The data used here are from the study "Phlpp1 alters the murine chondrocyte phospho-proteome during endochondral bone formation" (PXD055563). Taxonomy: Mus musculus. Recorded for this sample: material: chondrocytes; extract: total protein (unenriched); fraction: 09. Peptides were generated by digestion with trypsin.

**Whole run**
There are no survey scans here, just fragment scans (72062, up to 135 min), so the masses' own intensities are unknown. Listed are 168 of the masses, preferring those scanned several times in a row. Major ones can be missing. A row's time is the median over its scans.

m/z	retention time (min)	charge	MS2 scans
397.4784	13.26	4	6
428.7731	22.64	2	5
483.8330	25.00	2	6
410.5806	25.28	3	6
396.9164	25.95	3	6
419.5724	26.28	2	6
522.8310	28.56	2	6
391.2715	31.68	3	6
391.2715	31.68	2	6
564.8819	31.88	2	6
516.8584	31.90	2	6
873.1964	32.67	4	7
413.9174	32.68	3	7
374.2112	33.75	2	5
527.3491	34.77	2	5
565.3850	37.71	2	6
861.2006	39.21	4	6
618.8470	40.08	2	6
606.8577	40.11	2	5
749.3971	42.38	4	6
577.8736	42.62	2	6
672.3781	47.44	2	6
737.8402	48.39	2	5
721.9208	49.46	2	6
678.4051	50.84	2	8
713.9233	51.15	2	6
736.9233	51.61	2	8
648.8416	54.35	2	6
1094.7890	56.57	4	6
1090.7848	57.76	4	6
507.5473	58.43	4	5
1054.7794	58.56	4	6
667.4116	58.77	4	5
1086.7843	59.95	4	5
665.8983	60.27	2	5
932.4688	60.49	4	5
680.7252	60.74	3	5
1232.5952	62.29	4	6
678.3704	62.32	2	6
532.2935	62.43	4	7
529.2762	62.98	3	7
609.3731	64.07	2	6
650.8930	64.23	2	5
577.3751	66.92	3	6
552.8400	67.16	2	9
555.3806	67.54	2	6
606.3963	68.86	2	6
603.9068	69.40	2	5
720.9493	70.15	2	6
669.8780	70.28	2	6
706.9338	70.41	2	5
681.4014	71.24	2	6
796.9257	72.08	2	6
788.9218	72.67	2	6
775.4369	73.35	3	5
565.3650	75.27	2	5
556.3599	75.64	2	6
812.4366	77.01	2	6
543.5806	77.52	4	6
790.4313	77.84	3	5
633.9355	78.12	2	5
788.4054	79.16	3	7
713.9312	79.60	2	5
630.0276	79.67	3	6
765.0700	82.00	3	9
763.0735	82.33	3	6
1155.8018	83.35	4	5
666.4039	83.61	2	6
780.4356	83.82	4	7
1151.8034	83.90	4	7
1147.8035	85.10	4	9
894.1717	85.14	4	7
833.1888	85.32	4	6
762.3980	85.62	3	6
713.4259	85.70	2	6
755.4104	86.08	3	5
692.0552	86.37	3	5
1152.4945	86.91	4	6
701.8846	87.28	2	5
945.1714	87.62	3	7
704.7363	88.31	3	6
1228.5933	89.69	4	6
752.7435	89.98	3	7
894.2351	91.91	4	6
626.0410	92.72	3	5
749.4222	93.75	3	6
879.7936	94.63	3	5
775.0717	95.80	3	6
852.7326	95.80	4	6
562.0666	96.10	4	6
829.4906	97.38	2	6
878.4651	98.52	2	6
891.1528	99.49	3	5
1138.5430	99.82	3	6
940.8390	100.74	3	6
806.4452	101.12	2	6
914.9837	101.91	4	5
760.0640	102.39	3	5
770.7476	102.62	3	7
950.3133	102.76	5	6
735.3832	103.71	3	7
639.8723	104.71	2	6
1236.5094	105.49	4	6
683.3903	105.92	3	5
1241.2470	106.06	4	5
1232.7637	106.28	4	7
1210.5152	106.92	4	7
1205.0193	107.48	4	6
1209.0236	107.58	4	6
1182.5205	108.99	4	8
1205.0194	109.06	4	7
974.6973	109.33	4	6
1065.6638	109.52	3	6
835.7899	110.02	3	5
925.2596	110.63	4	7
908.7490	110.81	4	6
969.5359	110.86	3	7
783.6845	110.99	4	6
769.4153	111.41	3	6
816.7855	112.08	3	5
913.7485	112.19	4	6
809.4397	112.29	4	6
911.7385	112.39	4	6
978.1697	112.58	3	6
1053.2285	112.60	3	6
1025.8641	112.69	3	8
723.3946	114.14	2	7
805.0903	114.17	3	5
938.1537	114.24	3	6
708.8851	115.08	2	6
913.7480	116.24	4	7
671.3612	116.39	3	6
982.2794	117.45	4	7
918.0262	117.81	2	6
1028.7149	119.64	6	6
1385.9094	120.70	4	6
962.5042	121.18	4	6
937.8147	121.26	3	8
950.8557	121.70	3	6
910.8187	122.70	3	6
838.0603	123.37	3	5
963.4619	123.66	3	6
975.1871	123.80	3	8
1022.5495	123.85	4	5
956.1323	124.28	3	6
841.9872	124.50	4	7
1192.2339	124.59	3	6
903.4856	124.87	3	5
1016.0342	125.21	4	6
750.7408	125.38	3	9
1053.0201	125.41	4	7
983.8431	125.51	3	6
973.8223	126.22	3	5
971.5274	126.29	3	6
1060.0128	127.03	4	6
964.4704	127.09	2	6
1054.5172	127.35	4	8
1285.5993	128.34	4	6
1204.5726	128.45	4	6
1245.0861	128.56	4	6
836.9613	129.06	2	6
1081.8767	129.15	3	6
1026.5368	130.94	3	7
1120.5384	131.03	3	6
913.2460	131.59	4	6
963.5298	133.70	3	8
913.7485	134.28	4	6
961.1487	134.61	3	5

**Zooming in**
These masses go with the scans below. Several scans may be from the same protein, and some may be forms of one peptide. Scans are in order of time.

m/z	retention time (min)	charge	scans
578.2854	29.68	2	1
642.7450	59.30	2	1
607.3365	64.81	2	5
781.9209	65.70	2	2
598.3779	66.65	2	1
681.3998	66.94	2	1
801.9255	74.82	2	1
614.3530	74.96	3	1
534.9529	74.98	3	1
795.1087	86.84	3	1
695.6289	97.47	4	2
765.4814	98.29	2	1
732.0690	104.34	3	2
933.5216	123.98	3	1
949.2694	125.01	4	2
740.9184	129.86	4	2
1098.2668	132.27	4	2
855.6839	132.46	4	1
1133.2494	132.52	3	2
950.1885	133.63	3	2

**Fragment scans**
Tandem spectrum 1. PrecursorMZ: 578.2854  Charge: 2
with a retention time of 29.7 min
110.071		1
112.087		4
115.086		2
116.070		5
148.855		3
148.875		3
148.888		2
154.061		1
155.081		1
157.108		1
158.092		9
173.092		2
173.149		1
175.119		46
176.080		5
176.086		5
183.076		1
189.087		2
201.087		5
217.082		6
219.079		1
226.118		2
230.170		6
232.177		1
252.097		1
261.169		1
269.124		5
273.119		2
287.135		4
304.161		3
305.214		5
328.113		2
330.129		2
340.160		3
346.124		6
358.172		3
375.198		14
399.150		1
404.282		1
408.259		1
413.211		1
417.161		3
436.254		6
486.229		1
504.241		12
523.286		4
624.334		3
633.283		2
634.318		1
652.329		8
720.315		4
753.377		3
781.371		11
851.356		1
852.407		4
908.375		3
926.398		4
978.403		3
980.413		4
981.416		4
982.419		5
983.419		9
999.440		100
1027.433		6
Peak identities:
175.119: y(1)
304.161: y(2)
375.198: y(3)
504.241: y(4)
633.283: y(5)
720.315: y(6)
436.254: b(1)
523.286: b(2)
652.329: b(3)
781.371: b(4)
852.407: b(5)
157.108: y(1)-H2O
158.092: y(1)-NH3
287.135: y(2)-NH3
358.172: y(3)-NH3
486.229: y(4)-H2O
634.318: b(3)-H2O
408.259: a(1)
624.334: a(3)
753.377: a(4)
328.113: internal SEE-H2O
330.129: internal EEA
346.124: internal SEE
417.161: internal SEEA
112.087: R-NH3 immonium
305.214: tag ion
Matches:
- (+304.21)-MSEEAER	99%

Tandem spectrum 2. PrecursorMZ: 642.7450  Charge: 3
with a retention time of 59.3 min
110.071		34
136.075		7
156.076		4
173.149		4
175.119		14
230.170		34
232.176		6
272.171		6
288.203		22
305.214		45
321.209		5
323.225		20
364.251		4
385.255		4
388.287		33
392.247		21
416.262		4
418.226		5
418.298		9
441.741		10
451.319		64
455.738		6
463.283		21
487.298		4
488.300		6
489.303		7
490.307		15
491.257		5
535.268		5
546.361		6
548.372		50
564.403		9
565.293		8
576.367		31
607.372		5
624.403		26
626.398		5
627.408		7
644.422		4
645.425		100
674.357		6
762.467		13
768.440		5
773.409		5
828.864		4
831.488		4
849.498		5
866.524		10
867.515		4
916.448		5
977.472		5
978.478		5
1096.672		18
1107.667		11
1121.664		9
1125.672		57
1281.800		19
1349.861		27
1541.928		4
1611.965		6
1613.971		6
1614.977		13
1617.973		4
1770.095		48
Peak identities:
451.319: y(1)
548.372: y(2)
645.425: y(3)
626.398: y(6) 2+
392.247: b(1)
463.283: b(2)
576.367: b(3)
762.467: b(5)
849.498: b(6)
1281.800: b(7)
831.488: b(6)-H2O
364.251: a(1)
607.372: internal SSK(+304.21)
305.214: tag ion
Matches:
- (+304.21)-SALVSSK(+304.21)PPK(+304.21)	99%

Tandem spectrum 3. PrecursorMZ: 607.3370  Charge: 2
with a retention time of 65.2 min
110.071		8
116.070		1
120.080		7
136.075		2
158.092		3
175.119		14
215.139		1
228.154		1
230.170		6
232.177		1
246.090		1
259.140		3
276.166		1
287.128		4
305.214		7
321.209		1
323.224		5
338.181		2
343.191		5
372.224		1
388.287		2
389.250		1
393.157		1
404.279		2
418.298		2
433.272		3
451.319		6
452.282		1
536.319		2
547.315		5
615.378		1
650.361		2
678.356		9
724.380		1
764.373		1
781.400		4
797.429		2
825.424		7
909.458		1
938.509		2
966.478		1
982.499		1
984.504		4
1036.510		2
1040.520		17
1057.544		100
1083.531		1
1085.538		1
Peak identities:
175.119: y(1)
276.166: y(2)
389.250: y(3)
536.319: y(4)
724.380: y(6)
781.400: y(7)
433.272: b(1)
547.315: b(3)
678.356: b(4)
825.424: b(5)
938.509: b(6)
158.092: y(1)-NH3
259.140: y(2)-NH3
372.224: y(3)-NH3
764.373: y(7)-NH3
650.361: a(4)
797.429: a(5)
246.090: internal GGM
393.157: internal GGMF
120.080: F immonium
305.214: tag ion
Matches:
- (+304.21)-QGGMFLTR	99%

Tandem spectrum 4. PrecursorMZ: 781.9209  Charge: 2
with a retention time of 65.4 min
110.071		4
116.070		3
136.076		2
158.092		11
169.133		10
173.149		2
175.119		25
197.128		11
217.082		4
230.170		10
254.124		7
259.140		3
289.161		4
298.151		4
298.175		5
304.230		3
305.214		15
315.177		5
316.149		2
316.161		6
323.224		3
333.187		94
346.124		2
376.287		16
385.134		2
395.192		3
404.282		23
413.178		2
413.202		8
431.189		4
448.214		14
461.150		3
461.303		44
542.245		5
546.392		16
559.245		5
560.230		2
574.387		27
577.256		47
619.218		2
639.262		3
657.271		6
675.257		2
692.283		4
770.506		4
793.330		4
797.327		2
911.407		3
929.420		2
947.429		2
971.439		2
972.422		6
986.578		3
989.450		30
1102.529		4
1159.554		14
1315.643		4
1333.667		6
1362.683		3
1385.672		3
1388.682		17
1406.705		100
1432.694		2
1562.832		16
Peak identities:
175.119: y(1)
333.187: y(3)
448.214: y(4)
577.256: y(5)
692.283: y(6)
793.330: y(7)
989.450: y(9)
1102.529: y(10)
1159.554: y(11)
404.282: b(1)
461.303: b(2)
574.387: b(3)
770.506: b(5)
986.578: b(7)
158.092: y(1)-NH3
259.140: y(2)-NH3
315.177: y(3)-H2O
316.161: y(3)-NH3
431.189: y(4)-NH3
559.245: y(5)-H2O
560.230: y(5)-NH3
675.257: y(6)-NH3
971.439: y(9)-H2O
972.422: y(9)-NH3
376.287: a(1)
546.392: a(3)
1562.832: prec
169.133: internal PV-CO
197.128: internal PV
217.082: internal TD
298.175: internal PVT
316.149: internal VTD
346.124: internal TDE
413.202: internal PVTD
461.150: internal TDEN(+0.98)
542.245: internal PVTDE
657.271: internal PVTDEN(+0.98)
305.214: tag ion
Matches:
- (+304.21)-VGIPVTDEN(+0.98)GTR	99%

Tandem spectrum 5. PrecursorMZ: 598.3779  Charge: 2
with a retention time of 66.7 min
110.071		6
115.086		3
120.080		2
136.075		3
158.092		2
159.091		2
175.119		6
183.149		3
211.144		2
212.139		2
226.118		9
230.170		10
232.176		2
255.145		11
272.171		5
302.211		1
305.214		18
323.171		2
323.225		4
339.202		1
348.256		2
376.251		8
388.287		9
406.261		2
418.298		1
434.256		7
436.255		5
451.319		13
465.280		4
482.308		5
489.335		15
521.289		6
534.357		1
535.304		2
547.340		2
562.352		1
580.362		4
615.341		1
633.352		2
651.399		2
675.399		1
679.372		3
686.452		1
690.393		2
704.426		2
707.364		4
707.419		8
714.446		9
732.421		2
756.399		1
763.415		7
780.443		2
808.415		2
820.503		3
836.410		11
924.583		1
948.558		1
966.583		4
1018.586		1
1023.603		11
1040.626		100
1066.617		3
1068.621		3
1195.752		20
Peak identities:
175.119: y(1)
272.171: y(2)
482.308: y(4)
707.419: y(6)
820.503: y(7)
376.251: b(1)
489.335: b(2)
714.446: b(4)
924.583: b(6)
158.092: y(1)-NH3
255.145: y(2)-NH3
465.280: y(4)-NH3
690.393: y(6)-NH3
348.256: a(1)
686.452: a(4)
1195.752: prec
323.171: internal PQP
339.202: internal LPQ
436.255: internal LPQP
305.214: tag ion
Matches:
- (+304.21)-ALPQPLPR	99%

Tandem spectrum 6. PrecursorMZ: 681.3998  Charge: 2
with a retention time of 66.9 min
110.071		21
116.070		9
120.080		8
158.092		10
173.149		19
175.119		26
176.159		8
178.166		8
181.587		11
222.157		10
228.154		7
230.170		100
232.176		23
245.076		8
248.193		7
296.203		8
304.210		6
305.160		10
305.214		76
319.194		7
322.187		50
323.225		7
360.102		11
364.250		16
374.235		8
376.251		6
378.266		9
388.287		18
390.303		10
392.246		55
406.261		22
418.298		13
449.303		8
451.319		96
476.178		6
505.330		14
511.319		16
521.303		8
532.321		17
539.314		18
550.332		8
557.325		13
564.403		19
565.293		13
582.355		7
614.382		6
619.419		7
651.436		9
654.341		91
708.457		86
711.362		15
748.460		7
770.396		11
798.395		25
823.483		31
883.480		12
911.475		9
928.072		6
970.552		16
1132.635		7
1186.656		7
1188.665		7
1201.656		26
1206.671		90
Peak identities:
451.319: y(1)
564.403: y(2)
651.436: y(3)
708.457: y(4)
823.483: y(5)
970.552: y(6)
392.246: b(1)
539.314: b(2)
654.341: b(3)
711.362: b(4)
798.395: b(5)
911.475: b(6)
521.303: b(2)-H2O
364.250: a(1)
511.319: a(2)
770.396: a(5)
883.480: a(6)
120.080: F immonium
305.214: tag ion
Matches:
- (+304.21)-SFN(+0.98)GSLK(+304.21)	99%

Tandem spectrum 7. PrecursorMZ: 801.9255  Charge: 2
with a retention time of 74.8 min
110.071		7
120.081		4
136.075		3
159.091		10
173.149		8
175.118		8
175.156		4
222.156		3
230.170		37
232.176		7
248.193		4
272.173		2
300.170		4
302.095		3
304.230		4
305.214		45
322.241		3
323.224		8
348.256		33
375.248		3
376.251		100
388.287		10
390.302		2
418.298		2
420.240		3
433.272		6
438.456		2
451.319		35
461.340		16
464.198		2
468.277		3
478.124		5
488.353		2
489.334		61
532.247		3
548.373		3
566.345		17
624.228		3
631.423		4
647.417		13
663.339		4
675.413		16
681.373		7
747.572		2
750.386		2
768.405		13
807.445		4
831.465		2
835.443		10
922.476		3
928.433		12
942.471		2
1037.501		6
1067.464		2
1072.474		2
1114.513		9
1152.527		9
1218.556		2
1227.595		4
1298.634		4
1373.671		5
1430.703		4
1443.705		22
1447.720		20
Peak identities:
451.319: y(1)
566.345: y(2)
681.373: y(3)
768.405: y(4)
928.433: y(5)
1114.513: y(6)
1227.595: y(7)
376.251: b(1)
489.334: b(2)
675.413: b(3)
835.443: b(4)
922.476: b(5)
1037.501: b(6)
1152.527: b(7)
750.386: y(4)-H2O
348.256: a(1)
461.340: a(2)
647.417: a(3)
807.445: a(4)
272.173: internal LW-CO
300.170: internal LW
478.124: internal C(+57.02)SDD
159.091: W immonium
305.214: tag ion
Matches:
- (+304.21)-ALWC(+57.02)SDDK(+304.21)	99%

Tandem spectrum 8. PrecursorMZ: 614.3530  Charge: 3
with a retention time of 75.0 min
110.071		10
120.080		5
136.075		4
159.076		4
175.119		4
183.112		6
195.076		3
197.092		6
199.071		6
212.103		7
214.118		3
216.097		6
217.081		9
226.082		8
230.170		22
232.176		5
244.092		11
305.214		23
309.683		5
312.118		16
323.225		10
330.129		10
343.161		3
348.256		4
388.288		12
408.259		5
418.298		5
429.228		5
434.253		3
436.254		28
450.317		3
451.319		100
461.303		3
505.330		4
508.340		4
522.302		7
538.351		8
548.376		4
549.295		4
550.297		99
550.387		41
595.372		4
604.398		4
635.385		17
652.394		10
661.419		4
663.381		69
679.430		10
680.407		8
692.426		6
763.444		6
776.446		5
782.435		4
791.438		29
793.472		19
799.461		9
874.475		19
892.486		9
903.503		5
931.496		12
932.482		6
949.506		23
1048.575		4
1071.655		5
Peak identities:
451.319: y(1)
550.387: y(2)
679.430: y(3)
793.472: y(4)
436.254: b(1)
550.297: b(2)
663.381: b(3)
791.438: b(4)
892.486: b(5)
949.506: b(6)
1048.575: b(7)
661.419: y(3)-H2O
776.446: y(4)-NH3
874.475: b(5)-H2O
931.496: b(6)-H2O
932.482: b(6)-NH3
408.259: a(1)
522.302: a(2)
635.385: a(3)
763.444: a(4)
159.076: internal TG
214.118: internal VN
216.097: internal NE-CO
226.082: internal NE-H2O
244.092: internal NE
343.161: internal VNE
305.214: tag ion
Matches:
- (+304.21)-MNLQTGVNEVK(+304.21)	99%

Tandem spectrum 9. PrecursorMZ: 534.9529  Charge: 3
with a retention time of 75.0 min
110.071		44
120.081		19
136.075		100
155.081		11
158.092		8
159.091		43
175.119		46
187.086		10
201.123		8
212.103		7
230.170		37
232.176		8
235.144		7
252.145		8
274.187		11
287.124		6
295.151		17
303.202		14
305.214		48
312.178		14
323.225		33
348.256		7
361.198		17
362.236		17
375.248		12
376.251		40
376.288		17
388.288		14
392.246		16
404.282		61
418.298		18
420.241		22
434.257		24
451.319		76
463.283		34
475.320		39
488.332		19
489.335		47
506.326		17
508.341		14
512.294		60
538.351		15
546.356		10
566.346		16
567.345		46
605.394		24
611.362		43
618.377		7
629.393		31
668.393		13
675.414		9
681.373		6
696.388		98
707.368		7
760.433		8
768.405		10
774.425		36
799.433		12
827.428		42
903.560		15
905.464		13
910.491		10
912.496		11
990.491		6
Same neutral mass as scan 7, in a different charge state and at about the same time. Recurring here: that scan's b(1), b(2), b(3), y(1), y(2), y(3) and y(4).
Peak identities:
451.319: y(1)
566.346: y(2)
681.373: y(3)
768.405: y(4)
376.251: b(1)
489.335: b(2)
675.414: b(3)
348.256: a(1)
159.091: W immonium
305.214: tag ion
Matches:
- (+304.21)-ALWC(+57.02)SDDK(+304.21)	99%

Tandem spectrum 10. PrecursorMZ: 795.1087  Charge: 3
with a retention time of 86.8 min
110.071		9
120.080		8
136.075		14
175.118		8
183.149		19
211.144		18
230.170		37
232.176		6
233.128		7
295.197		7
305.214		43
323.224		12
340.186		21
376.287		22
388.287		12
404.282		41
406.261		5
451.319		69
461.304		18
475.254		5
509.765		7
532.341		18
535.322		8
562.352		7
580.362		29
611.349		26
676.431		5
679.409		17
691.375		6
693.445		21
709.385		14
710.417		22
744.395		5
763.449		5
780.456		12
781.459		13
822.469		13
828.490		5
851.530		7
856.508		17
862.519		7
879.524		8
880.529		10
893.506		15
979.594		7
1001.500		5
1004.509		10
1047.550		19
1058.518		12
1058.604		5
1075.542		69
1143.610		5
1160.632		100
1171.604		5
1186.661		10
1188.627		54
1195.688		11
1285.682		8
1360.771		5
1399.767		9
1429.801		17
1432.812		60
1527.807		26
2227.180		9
Peak identities:
451.319: y(1)
580.362: y(2)
693.445: y(3)
856.508: y(4)
1195.688: y(7)
509.765: b(6) 2+
1075.542: b(7)
1188.627: b(8)
1285.682: b(9)
1527.807: b(11)
562.352: y(2)-H2O
744.395: b(4)-NH3
1001.500: b(6)-NH3
1058.518: b(7)-NH3
1171.604: b(8)-NH3
691.375: b(10)-NH3 2+
1047.550: a(7)
1160.632: a(8)
340.186: internal PLE
136.075: Y immonium
305.214: tag ion
Matches:
- (+304.21)-GRNEEQGIPLEYLEK(+304.21)	99%
Likely also present: (+304.21)-VGAFTVVC(+57.02)K(+304.21) [z=2] - b(2) 461.304, b(3) 532.341, y(2) 611.349, b(4) 679.409, y(3) 710.417, b(5) 780.456, b(6) 879.524

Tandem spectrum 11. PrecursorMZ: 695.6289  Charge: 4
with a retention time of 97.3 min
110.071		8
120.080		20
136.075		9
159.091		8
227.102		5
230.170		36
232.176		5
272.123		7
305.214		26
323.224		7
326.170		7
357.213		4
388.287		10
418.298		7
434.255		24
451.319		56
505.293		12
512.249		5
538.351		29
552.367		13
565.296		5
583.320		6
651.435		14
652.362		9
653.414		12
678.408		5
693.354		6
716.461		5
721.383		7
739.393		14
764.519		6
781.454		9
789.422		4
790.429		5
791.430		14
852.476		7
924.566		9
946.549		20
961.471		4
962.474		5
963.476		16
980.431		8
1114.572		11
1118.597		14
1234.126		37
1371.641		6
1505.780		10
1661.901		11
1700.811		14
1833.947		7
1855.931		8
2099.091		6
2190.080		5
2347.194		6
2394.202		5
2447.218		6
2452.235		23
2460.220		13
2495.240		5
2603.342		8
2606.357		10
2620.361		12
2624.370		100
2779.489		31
Peak identities:
451.319: y(1)
552.367: y(2)
653.414: y(3)
924.566: y(6)
1118.597: y(8)
434.255: b(1)
505.293: b(2)
652.362: b(3)
739.393: b(4)
852.476: b(5)
1114.572: b(7)
1661.901: b(9)
1855.931: b(11)
721.383: b(4)-H2O
2779.489: prec
120.080: F immonium
305.214: tag ion
Matches:
- (+304.21)-EAFSLFDK(+304.21)DGDGTITTK(+304.21) with a sodium ion in place of a proton (+21.982 Da) (unlocalised)	90%

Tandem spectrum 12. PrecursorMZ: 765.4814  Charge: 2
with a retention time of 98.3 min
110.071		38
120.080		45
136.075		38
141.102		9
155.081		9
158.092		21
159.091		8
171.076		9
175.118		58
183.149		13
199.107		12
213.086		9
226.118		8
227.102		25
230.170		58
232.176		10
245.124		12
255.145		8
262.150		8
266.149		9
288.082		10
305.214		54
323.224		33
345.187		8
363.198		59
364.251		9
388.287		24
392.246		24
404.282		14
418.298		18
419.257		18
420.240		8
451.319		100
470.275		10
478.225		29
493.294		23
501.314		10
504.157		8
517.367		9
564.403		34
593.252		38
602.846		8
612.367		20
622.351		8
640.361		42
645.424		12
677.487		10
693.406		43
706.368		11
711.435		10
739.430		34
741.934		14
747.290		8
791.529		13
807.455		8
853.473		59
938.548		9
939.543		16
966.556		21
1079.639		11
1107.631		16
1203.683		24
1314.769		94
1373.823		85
Peak identities:
451.319: y(1)
564.403: y(2)
677.487: y(3)
791.529: y(4)
392.246: b(1)
493.294: b(2)
640.361: b(3)
739.430: b(4)
853.473: b(5)
966.556: b(6)
1079.639: b(7)
622.351: b(3)-H2O
364.251: a(1)
612.367: a(3)
711.435: a(4)
120.080: F immonium
305.214: tag ion
Matches:
- (+304.21)-STFVNILK(+304.21)	99%

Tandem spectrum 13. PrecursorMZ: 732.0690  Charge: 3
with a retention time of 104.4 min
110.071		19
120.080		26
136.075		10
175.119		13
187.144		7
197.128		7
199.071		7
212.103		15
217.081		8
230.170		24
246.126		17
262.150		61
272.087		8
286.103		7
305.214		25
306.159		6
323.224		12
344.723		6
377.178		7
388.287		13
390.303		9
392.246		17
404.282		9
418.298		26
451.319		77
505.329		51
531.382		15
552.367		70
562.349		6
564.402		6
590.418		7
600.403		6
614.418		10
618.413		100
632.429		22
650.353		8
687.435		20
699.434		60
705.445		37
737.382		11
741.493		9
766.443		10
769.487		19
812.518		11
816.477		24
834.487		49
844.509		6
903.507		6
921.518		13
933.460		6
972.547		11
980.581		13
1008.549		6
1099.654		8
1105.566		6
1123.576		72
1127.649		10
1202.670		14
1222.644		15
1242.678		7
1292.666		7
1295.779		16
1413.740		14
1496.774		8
Peak identities:
451.319: y(1)
552.367: y(2)
699.434: y(3)
812.518: y(4)
972.547: y(5)
392.246: b(1)
505.329: b(2)
618.413: b(3)
705.445: b(4)
834.487: b(5)
921.518: b(6)
1008.549: b(7)
1123.576: b(8)
1222.644: b(9)
600.403: b(3)-H2O
687.435: b(4)-H2O
816.477: b(5)-H2O
903.507: b(6)-H2O
1105.566: b(8)-H2O
590.418: a(3)
199.071: internal SE-H2O
217.081: internal SE
120.080: F immonium
305.214: tag ion
Matches:
- (+304.21)-SILSESSDVC(+57.02)LFTK(+304.21)	99%

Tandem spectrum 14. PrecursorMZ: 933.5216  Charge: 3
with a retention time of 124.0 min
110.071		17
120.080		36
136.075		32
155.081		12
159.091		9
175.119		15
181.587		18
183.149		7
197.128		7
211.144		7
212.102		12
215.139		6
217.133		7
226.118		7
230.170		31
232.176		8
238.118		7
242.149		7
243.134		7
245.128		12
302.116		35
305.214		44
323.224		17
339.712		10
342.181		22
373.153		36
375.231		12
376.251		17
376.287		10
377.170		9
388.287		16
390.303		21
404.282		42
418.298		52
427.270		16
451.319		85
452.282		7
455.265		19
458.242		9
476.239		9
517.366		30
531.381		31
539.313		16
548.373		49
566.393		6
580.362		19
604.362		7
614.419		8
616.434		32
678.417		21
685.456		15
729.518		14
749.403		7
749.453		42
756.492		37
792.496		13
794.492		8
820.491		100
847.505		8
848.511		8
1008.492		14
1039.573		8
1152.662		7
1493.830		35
Peak identities:
451.319: y(1)
580.362: y(2)
794.492: y(4)
1039.573: y(6)
1152.662: y(7)
1493.830: y(10)
418.298: b(1)
531.381: b(2)
678.417: b(3)
749.453: b(4)
820.491: b(5)
614.419: b(3)-CH4SO
685.456: b(4)-CH4SO
756.492: b(5)-CH4SO
390.303: a(1)
792.496: a(5)
226.118: internal APG
302.116: internal PGM(+15.99)
342.181: internal PPF
373.153: internal APGM(+15.99)
455.265: internal IPPF
120.080: F immonium
305.214: tag ion
Matches:
- (+304.21)-ILM(+15.99)AAPGM(+15.99)AIPPFIMNTLEK(+304.21)	99%

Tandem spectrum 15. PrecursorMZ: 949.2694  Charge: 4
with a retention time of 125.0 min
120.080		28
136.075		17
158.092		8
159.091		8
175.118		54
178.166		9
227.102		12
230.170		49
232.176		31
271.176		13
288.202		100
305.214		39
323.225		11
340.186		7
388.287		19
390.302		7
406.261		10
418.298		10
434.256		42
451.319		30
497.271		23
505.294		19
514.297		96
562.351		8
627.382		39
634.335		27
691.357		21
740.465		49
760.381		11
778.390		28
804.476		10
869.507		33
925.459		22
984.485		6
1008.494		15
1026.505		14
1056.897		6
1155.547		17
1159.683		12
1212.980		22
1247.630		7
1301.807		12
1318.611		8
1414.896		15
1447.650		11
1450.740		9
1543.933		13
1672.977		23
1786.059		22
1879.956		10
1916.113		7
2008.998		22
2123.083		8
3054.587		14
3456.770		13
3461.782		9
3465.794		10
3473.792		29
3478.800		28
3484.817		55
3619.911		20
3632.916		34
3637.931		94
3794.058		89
Peak identities:
175.118: y(1)
288.202: y(2)
514.297: y(4)
627.382: y(5)
740.465: y(6)
869.507: y(7)
1301.807: y(8)
1414.896: y(9)
1543.933: y(10)
1672.977: y(11)
1786.059: y(12)
434.256: b(1)
505.294: b(2)
634.335: b(3)
691.357: b(4)
778.390: b(5)
925.459: b(6)
1026.505: b(7)
1155.547: b(8)
1318.611: b(9)
1447.650: b(10)
1879.956: b(11)
2008.998: b(12)
3054.587: b(18)
3619.911: b(23)
158.092: y(1)-NH3
271.176: y(2)-NH3
497.271: y(4)-NH3
760.381: b(5)-H2O
1008.494: b(7)-H2O
406.261: a(1)
3794.058: prec
227.102: internal PE
340.186: internal LPE
562.351: internal EK(+304.21)
804.476: internal EK(+304.21)EI
120.080: F immonium
136.075: Y immonium
305.214: tag ion
Matches:
- (+304.21)-EAEGSFTEYEK(+304.21)EIEELK(+304.21)ELLPEIR	99%

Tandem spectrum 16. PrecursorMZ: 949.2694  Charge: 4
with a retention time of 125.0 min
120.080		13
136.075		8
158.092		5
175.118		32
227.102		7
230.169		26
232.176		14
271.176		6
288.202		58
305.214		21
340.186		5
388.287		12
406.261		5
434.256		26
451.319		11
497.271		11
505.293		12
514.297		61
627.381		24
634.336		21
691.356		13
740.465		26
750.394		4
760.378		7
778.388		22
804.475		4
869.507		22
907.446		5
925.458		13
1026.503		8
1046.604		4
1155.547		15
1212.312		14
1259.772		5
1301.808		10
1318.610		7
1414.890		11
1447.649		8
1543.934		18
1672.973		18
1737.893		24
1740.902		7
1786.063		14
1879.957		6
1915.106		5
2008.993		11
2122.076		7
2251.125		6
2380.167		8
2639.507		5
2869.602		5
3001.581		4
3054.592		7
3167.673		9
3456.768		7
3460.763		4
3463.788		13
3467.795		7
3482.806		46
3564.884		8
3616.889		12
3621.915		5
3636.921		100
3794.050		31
Same precursor as scan 15 and at about the same time. Recurring here: that scan's y(5), y(6), y(7), y(8), y(9), y(10), y(11) and y(12).
Peak identities:
175.118: y(1)
288.202: y(2)
514.297: y(4)
627.381: y(5)
740.465: y(6)
869.507: y(7)
1301.808: y(8)
1414.890: y(9)
1543.934: y(10)
1672.973: y(11)
1786.063: y(12)
1915.106: y(13)
2639.507: y(16)
2869.602: y(18)
434.256: b(1)
505.293: b(2)
634.336: b(3)
691.356: b(4)
778.388: b(5)
925.458: b(6)
1026.503: b(7)
1155.547: b(8)
1318.610: b(9)
1447.649: b(10)
1879.957: b(11)
2008.993: b(12)
2122.076: b(13)
2251.125: b(14)
2380.167: b(15)
3054.592: b(18)
3167.673: b(19)
158.092: y(1)-NH3
271.176: y(2)-NH3
497.271: y(4)-NH3
760.378: b(5)-H2O
907.446: b(6)-H2O
406.261: a(1)
750.394: a(5)
3794.050: prec
227.102: internal PE
340.186: internal LPE
804.475: internal EK(+304.21)EI
120.080: F immonium
136.075: Y immonium
305.214: tag ion
Matches:
- (+304.21)-EAEGSFTEYEK(+304.21)EIEELK(+304.21)ELLPEIR	99%

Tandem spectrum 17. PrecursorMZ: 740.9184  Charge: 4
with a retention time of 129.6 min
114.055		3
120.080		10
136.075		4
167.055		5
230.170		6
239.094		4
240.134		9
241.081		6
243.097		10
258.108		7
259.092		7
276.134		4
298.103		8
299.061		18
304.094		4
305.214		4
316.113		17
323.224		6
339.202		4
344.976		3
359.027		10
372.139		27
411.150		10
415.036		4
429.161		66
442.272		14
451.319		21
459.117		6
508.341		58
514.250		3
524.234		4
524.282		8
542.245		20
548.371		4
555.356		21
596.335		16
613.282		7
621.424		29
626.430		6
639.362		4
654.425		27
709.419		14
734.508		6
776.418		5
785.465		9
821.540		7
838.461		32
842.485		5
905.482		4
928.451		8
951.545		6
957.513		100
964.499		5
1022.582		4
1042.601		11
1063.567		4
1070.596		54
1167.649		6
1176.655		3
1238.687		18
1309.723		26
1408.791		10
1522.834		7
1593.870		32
Peak identities:
451.319: y(1)
508.341: y(2)
621.424: y(3)
734.508: y(4)
821.540: y(5)
442.272: b(1)
555.356: b(2)
654.425: b(3)
785.465: b(4)
842.485: b(5)
957.513: b(6)
1070.596: b(7)
1167.649: b(8)
1238.687: b(9)
1309.723: b(10)
1408.791: b(11)
1522.834: b(12)
1593.870: b(13)
626.430: a(3)
1042.601: a(7)
240.134: internal PAA
258.108: internal QE
276.134: internal FQ
304.094: internal MGD
339.202: internal PAAV
524.282: internal PAAVNA
120.080: F immonium
305.214: tag ion
Matches:
- (+304.21)-HLVMGDIPAAVNAFQEAASLLGK(+304.21)	99%

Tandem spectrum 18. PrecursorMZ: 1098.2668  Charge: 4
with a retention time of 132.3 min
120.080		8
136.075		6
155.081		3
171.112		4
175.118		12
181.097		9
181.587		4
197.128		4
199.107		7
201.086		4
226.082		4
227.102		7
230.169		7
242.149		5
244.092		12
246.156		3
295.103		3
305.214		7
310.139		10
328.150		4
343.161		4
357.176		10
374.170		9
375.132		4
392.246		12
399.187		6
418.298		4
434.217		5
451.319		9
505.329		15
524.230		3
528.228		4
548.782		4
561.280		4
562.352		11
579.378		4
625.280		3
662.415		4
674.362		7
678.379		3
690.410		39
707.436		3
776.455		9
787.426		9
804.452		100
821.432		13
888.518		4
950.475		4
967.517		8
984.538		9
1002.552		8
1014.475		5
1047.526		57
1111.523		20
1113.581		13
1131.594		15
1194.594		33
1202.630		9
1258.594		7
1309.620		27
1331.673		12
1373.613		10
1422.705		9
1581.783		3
Peak identities:
175.118: y(1)
246.156: y(2)
524.230: y(4)
625.280: y(5)
1014.475: y(8)
1111.523: y(9)
1258.594: y(10)
1373.613: y(11)
392.246: b(1)
505.329: b(2)
562.352: b(3)
690.410: b(4)
804.452: b(5)
1002.552: b(7)
1131.594: b(8)
1202.630: b(9)
1331.673: b(10)
561.280: y(5)-CH4SO
674.362: y(6)-CH4SO
821.432: y(7)-CH4SO
434.217: y(7)-H2O 2+
950.475: y(8)-CH4SO
1047.526: y(9)-CH4SO
1194.594: y(10)-CH4SO
1309.620: y(11)-CH4SO
1422.705: y(12)-CH4SO
787.426: b(5)-NH3
984.538: b(7)-H2O
1113.581: b(8)-H2O
662.415: a(4)
776.455: a(5)
171.112: internal LG
181.097: internal PT-H2O
199.107: internal PT
201.086: internal EA
227.102: internal PE
242.149: internal LQ
244.092: internal QD
310.139: internal PTE-H2O
328.150: internal PTE
343.161: internal NEV
357.176: internal LQD
374.170: internal FPE
375.132: internal QDM
399.187: internal PTEA
528.228: internal PTEAE
120.080: F immonium
305.214: tag ion
Matches:
- (+304.21)-SLGQNPTEAELQDMINEVDADGNGTIDFPEFLTMM(+15.99)AR	45%
- (+304.21)-SLGQNPTEAELQDMINEVDADGNGTIDFPEFLTM(+15.99)MAR	45%

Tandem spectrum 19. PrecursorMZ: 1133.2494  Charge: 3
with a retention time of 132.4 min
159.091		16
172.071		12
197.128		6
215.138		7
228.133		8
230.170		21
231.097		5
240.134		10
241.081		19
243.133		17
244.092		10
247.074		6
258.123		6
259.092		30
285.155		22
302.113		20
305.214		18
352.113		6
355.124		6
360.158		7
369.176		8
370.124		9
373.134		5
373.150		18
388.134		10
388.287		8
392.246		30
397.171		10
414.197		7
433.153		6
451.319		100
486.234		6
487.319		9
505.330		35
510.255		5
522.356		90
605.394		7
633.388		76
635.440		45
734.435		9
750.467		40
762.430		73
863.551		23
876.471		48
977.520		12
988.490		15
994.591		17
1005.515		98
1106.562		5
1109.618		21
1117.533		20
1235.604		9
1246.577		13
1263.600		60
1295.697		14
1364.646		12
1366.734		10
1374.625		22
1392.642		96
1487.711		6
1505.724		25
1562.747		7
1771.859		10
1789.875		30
Peak identities:
451.319: y(1)
522.356: y(2)
635.440: y(3)
750.467: y(4)
863.551: y(5)
994.591: y(6)
1109.618: y(7)
1295.697: y(8)
1366.734: y(9)
392.246: b(1)
505.330: b(2)
633.388: b(3)
762.430: b(4)
876.471: b(5)
1005.515: b(6)
1263.600: b(8)
1392.642: b(9)
1505.724: b(10)
1562.747: b(11)
1789.875: b(13)
487.319: b(2)-H2O
988.490: b(6)-NH3
1117.533: b(7)-NH3
1246.577: b(8)-NH3
1374.625: b(9)-H2O
1487.711: b(10)-H2O
1771.859: b(13)-H2O
605.394: a(3)
734.435: a(4)
977.520: a(6)
1235.604: a(8)
1364.646: a(9)
172.071: internal GN
215.138: internal EI-CO
228.133: internal NL
231.097: internal EE-CO
241.081: internal EE-H2O
243.133: internal EI
244.092: internal EN
247.074: internal DM
258.123: internal AW
259.092: internal EE
285.155: internal IGN
302.113: internal WD
355.124: internal ENE-H2O
360.158: internal DML
370.124: internal EEE-H2O
373.134: internal ENE
373.150: internal AWD
388.134: internal EEE
414.197: internal EIGN
433.153: internal WDM
486.234: internal LAWD
159.091: W immonium
305.214: tag ion
Matches:
- (+304.21)-SLQENEEEEIGNLELAWDMLDLAK(+304.21)	99%

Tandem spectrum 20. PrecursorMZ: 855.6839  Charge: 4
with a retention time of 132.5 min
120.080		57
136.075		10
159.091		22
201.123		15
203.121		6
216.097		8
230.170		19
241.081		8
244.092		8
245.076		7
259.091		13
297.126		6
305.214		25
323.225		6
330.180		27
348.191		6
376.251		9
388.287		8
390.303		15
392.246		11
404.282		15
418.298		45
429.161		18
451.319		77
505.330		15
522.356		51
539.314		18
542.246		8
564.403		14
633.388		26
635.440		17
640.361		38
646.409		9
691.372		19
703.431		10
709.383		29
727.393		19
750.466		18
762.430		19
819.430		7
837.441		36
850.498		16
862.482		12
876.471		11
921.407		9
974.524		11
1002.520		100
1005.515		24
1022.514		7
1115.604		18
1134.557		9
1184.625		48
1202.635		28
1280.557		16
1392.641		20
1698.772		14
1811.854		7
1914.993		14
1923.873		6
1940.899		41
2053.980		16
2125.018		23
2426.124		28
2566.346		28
Peak identities: none made
Matches: no confident match

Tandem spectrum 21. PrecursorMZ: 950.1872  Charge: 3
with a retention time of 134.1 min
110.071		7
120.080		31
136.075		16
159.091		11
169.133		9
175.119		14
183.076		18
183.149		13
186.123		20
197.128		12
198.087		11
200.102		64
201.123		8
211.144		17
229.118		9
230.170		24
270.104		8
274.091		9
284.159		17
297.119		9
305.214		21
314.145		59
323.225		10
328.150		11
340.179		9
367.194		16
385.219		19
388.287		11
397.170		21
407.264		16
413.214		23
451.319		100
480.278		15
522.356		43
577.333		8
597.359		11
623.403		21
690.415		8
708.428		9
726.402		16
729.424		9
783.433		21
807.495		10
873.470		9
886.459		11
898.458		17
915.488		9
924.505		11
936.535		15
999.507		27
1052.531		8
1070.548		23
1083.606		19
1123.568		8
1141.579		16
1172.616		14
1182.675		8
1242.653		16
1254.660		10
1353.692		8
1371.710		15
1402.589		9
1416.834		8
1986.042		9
Peak identities:
451.319: y(1)
522.356: y(2)
623.403: y(3)
783.433: y(4)
898.458: y(5)
999.507: y(6)
1070.548: y(7)
1141.579: y(8)
1254.660: y(9)
200.102: b(2)
314.145: b(3)
413.214: b(4)
1052.531: y(7)-H2O
1123.568: y(8)-H2O
183.076: b(2)-NH3
297.119: b(3)-NH3
385.219: a(4)
169.133: internal VP-CO
183.149: internal PL-CO
197.128: internal VP
201.123: internal VE-CO
211.144: internal PL
229.118: internal VE
284.159: internal PVS
407.264: internal VPLP
597.359: internal PVSTLV
120.080: F immonium
305.214: tag ion
Matches:
- AQNVPLPVSTLVEFVIAATDC(+57.02)TAK(+304.21)	99%

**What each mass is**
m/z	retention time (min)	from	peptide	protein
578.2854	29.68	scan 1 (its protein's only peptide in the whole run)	(+304.21)-MSEEAER	Fam177a1 (rests on one peptide)
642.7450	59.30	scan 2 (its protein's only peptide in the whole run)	(+304.21)-SALVSSK(+304.21)PPK(+304.21)	Champ1 (rests on one peptide)
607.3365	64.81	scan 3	(+304.21)-QGGMFLTR	Hspa13
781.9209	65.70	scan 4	(+304.21)-VGIPVTDEN(+0.98)GTR	Sfxn1
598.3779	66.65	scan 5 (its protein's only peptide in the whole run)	(+304.21)-ALPQPLPR	Ado (rests on one peptide)
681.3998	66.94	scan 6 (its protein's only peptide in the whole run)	(+304.21)-SFN(+0.98)GSLK(+304.21)	Nqo2 (rests on one peptide)
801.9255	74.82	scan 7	(+304.21)-ALWC(+57.02)SDDK(+304.21)	Strap
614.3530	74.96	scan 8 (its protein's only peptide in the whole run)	(+304.21)-MNLQTGVNEVK(+304.21)	Sil1 (rests on one peptide)
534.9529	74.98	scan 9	(+304.21)-ALWC(+57.02)SDDK(+304.21)	Strap
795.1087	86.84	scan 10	(+304.21)-GRNEEQGIPLEYLEK(+304.21)	Dck
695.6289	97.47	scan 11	(+304.21)-EAFSLFDK(+304.21)DGDGTITTK(+304.21) plus a sodium ion in place of a proton (+21.982 Da), site not determined	Calm1
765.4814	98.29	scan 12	(+304.21)-STFVNILK(+304.21)	Dck
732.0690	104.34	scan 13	(+304.21)-SILSESSDVC(+57.02)LFTK(+304.21)	Rsl1d1
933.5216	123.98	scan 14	(+304.21)-ILM(+15.99)AAPGM(+15.99)AIPPFIMNTLEK(+304.21)	Sfxn1
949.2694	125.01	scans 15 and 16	(+304.21)-EAEGSFTEYEK(+304.21)EIEELK(+304.21)ELLPEIR	Nasp
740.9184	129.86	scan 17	(+304.21)-HLVMGDIPAAVNAFQEAASLLGK(+304.21)	Nasp
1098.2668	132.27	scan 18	(+304.21)-SLGQNPTEAELQDMINEVDADGNGTIDFPEFLTMM(+15.99)AR (site uncertain)	Calm1
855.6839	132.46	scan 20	unlabelled	-
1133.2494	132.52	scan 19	(+304.21)-SLQENEEEEIGNLELAWDMLDLAK(+304.21)	Nasp
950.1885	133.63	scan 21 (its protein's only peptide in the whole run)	AQNVPLPVSTLVEFVIAATDC(+57.02)TAK(+304.21)	Ahsg (rests on one peptide)

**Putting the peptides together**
- Scans 4 and 14: 2 peptides of Sideroflexin-1 (Sfxn1, Q99JR1). These scans cover residues 203-214 and 234-253 of its 322 residues.
- Scans 10 and 12: 2 peptides of Deoxycytidine kinase (Dck, P43346). These scans cover residues 35-42 and 193-207 of its 260 residues.
- Scans 11 and 18: 2 peptides of Calmodulin-1 (Calm1, P0DP26). These scans cover residues 15-31 and 39-75 of its 149 residues.
- Scans 15, 16, 17 and 19: 3 peptides of Nuclear autoantigenic sperm protein (Nasp, Q99MD9). These scans cover residues 53-75, 489-512 and 613-636 of its 773 residues.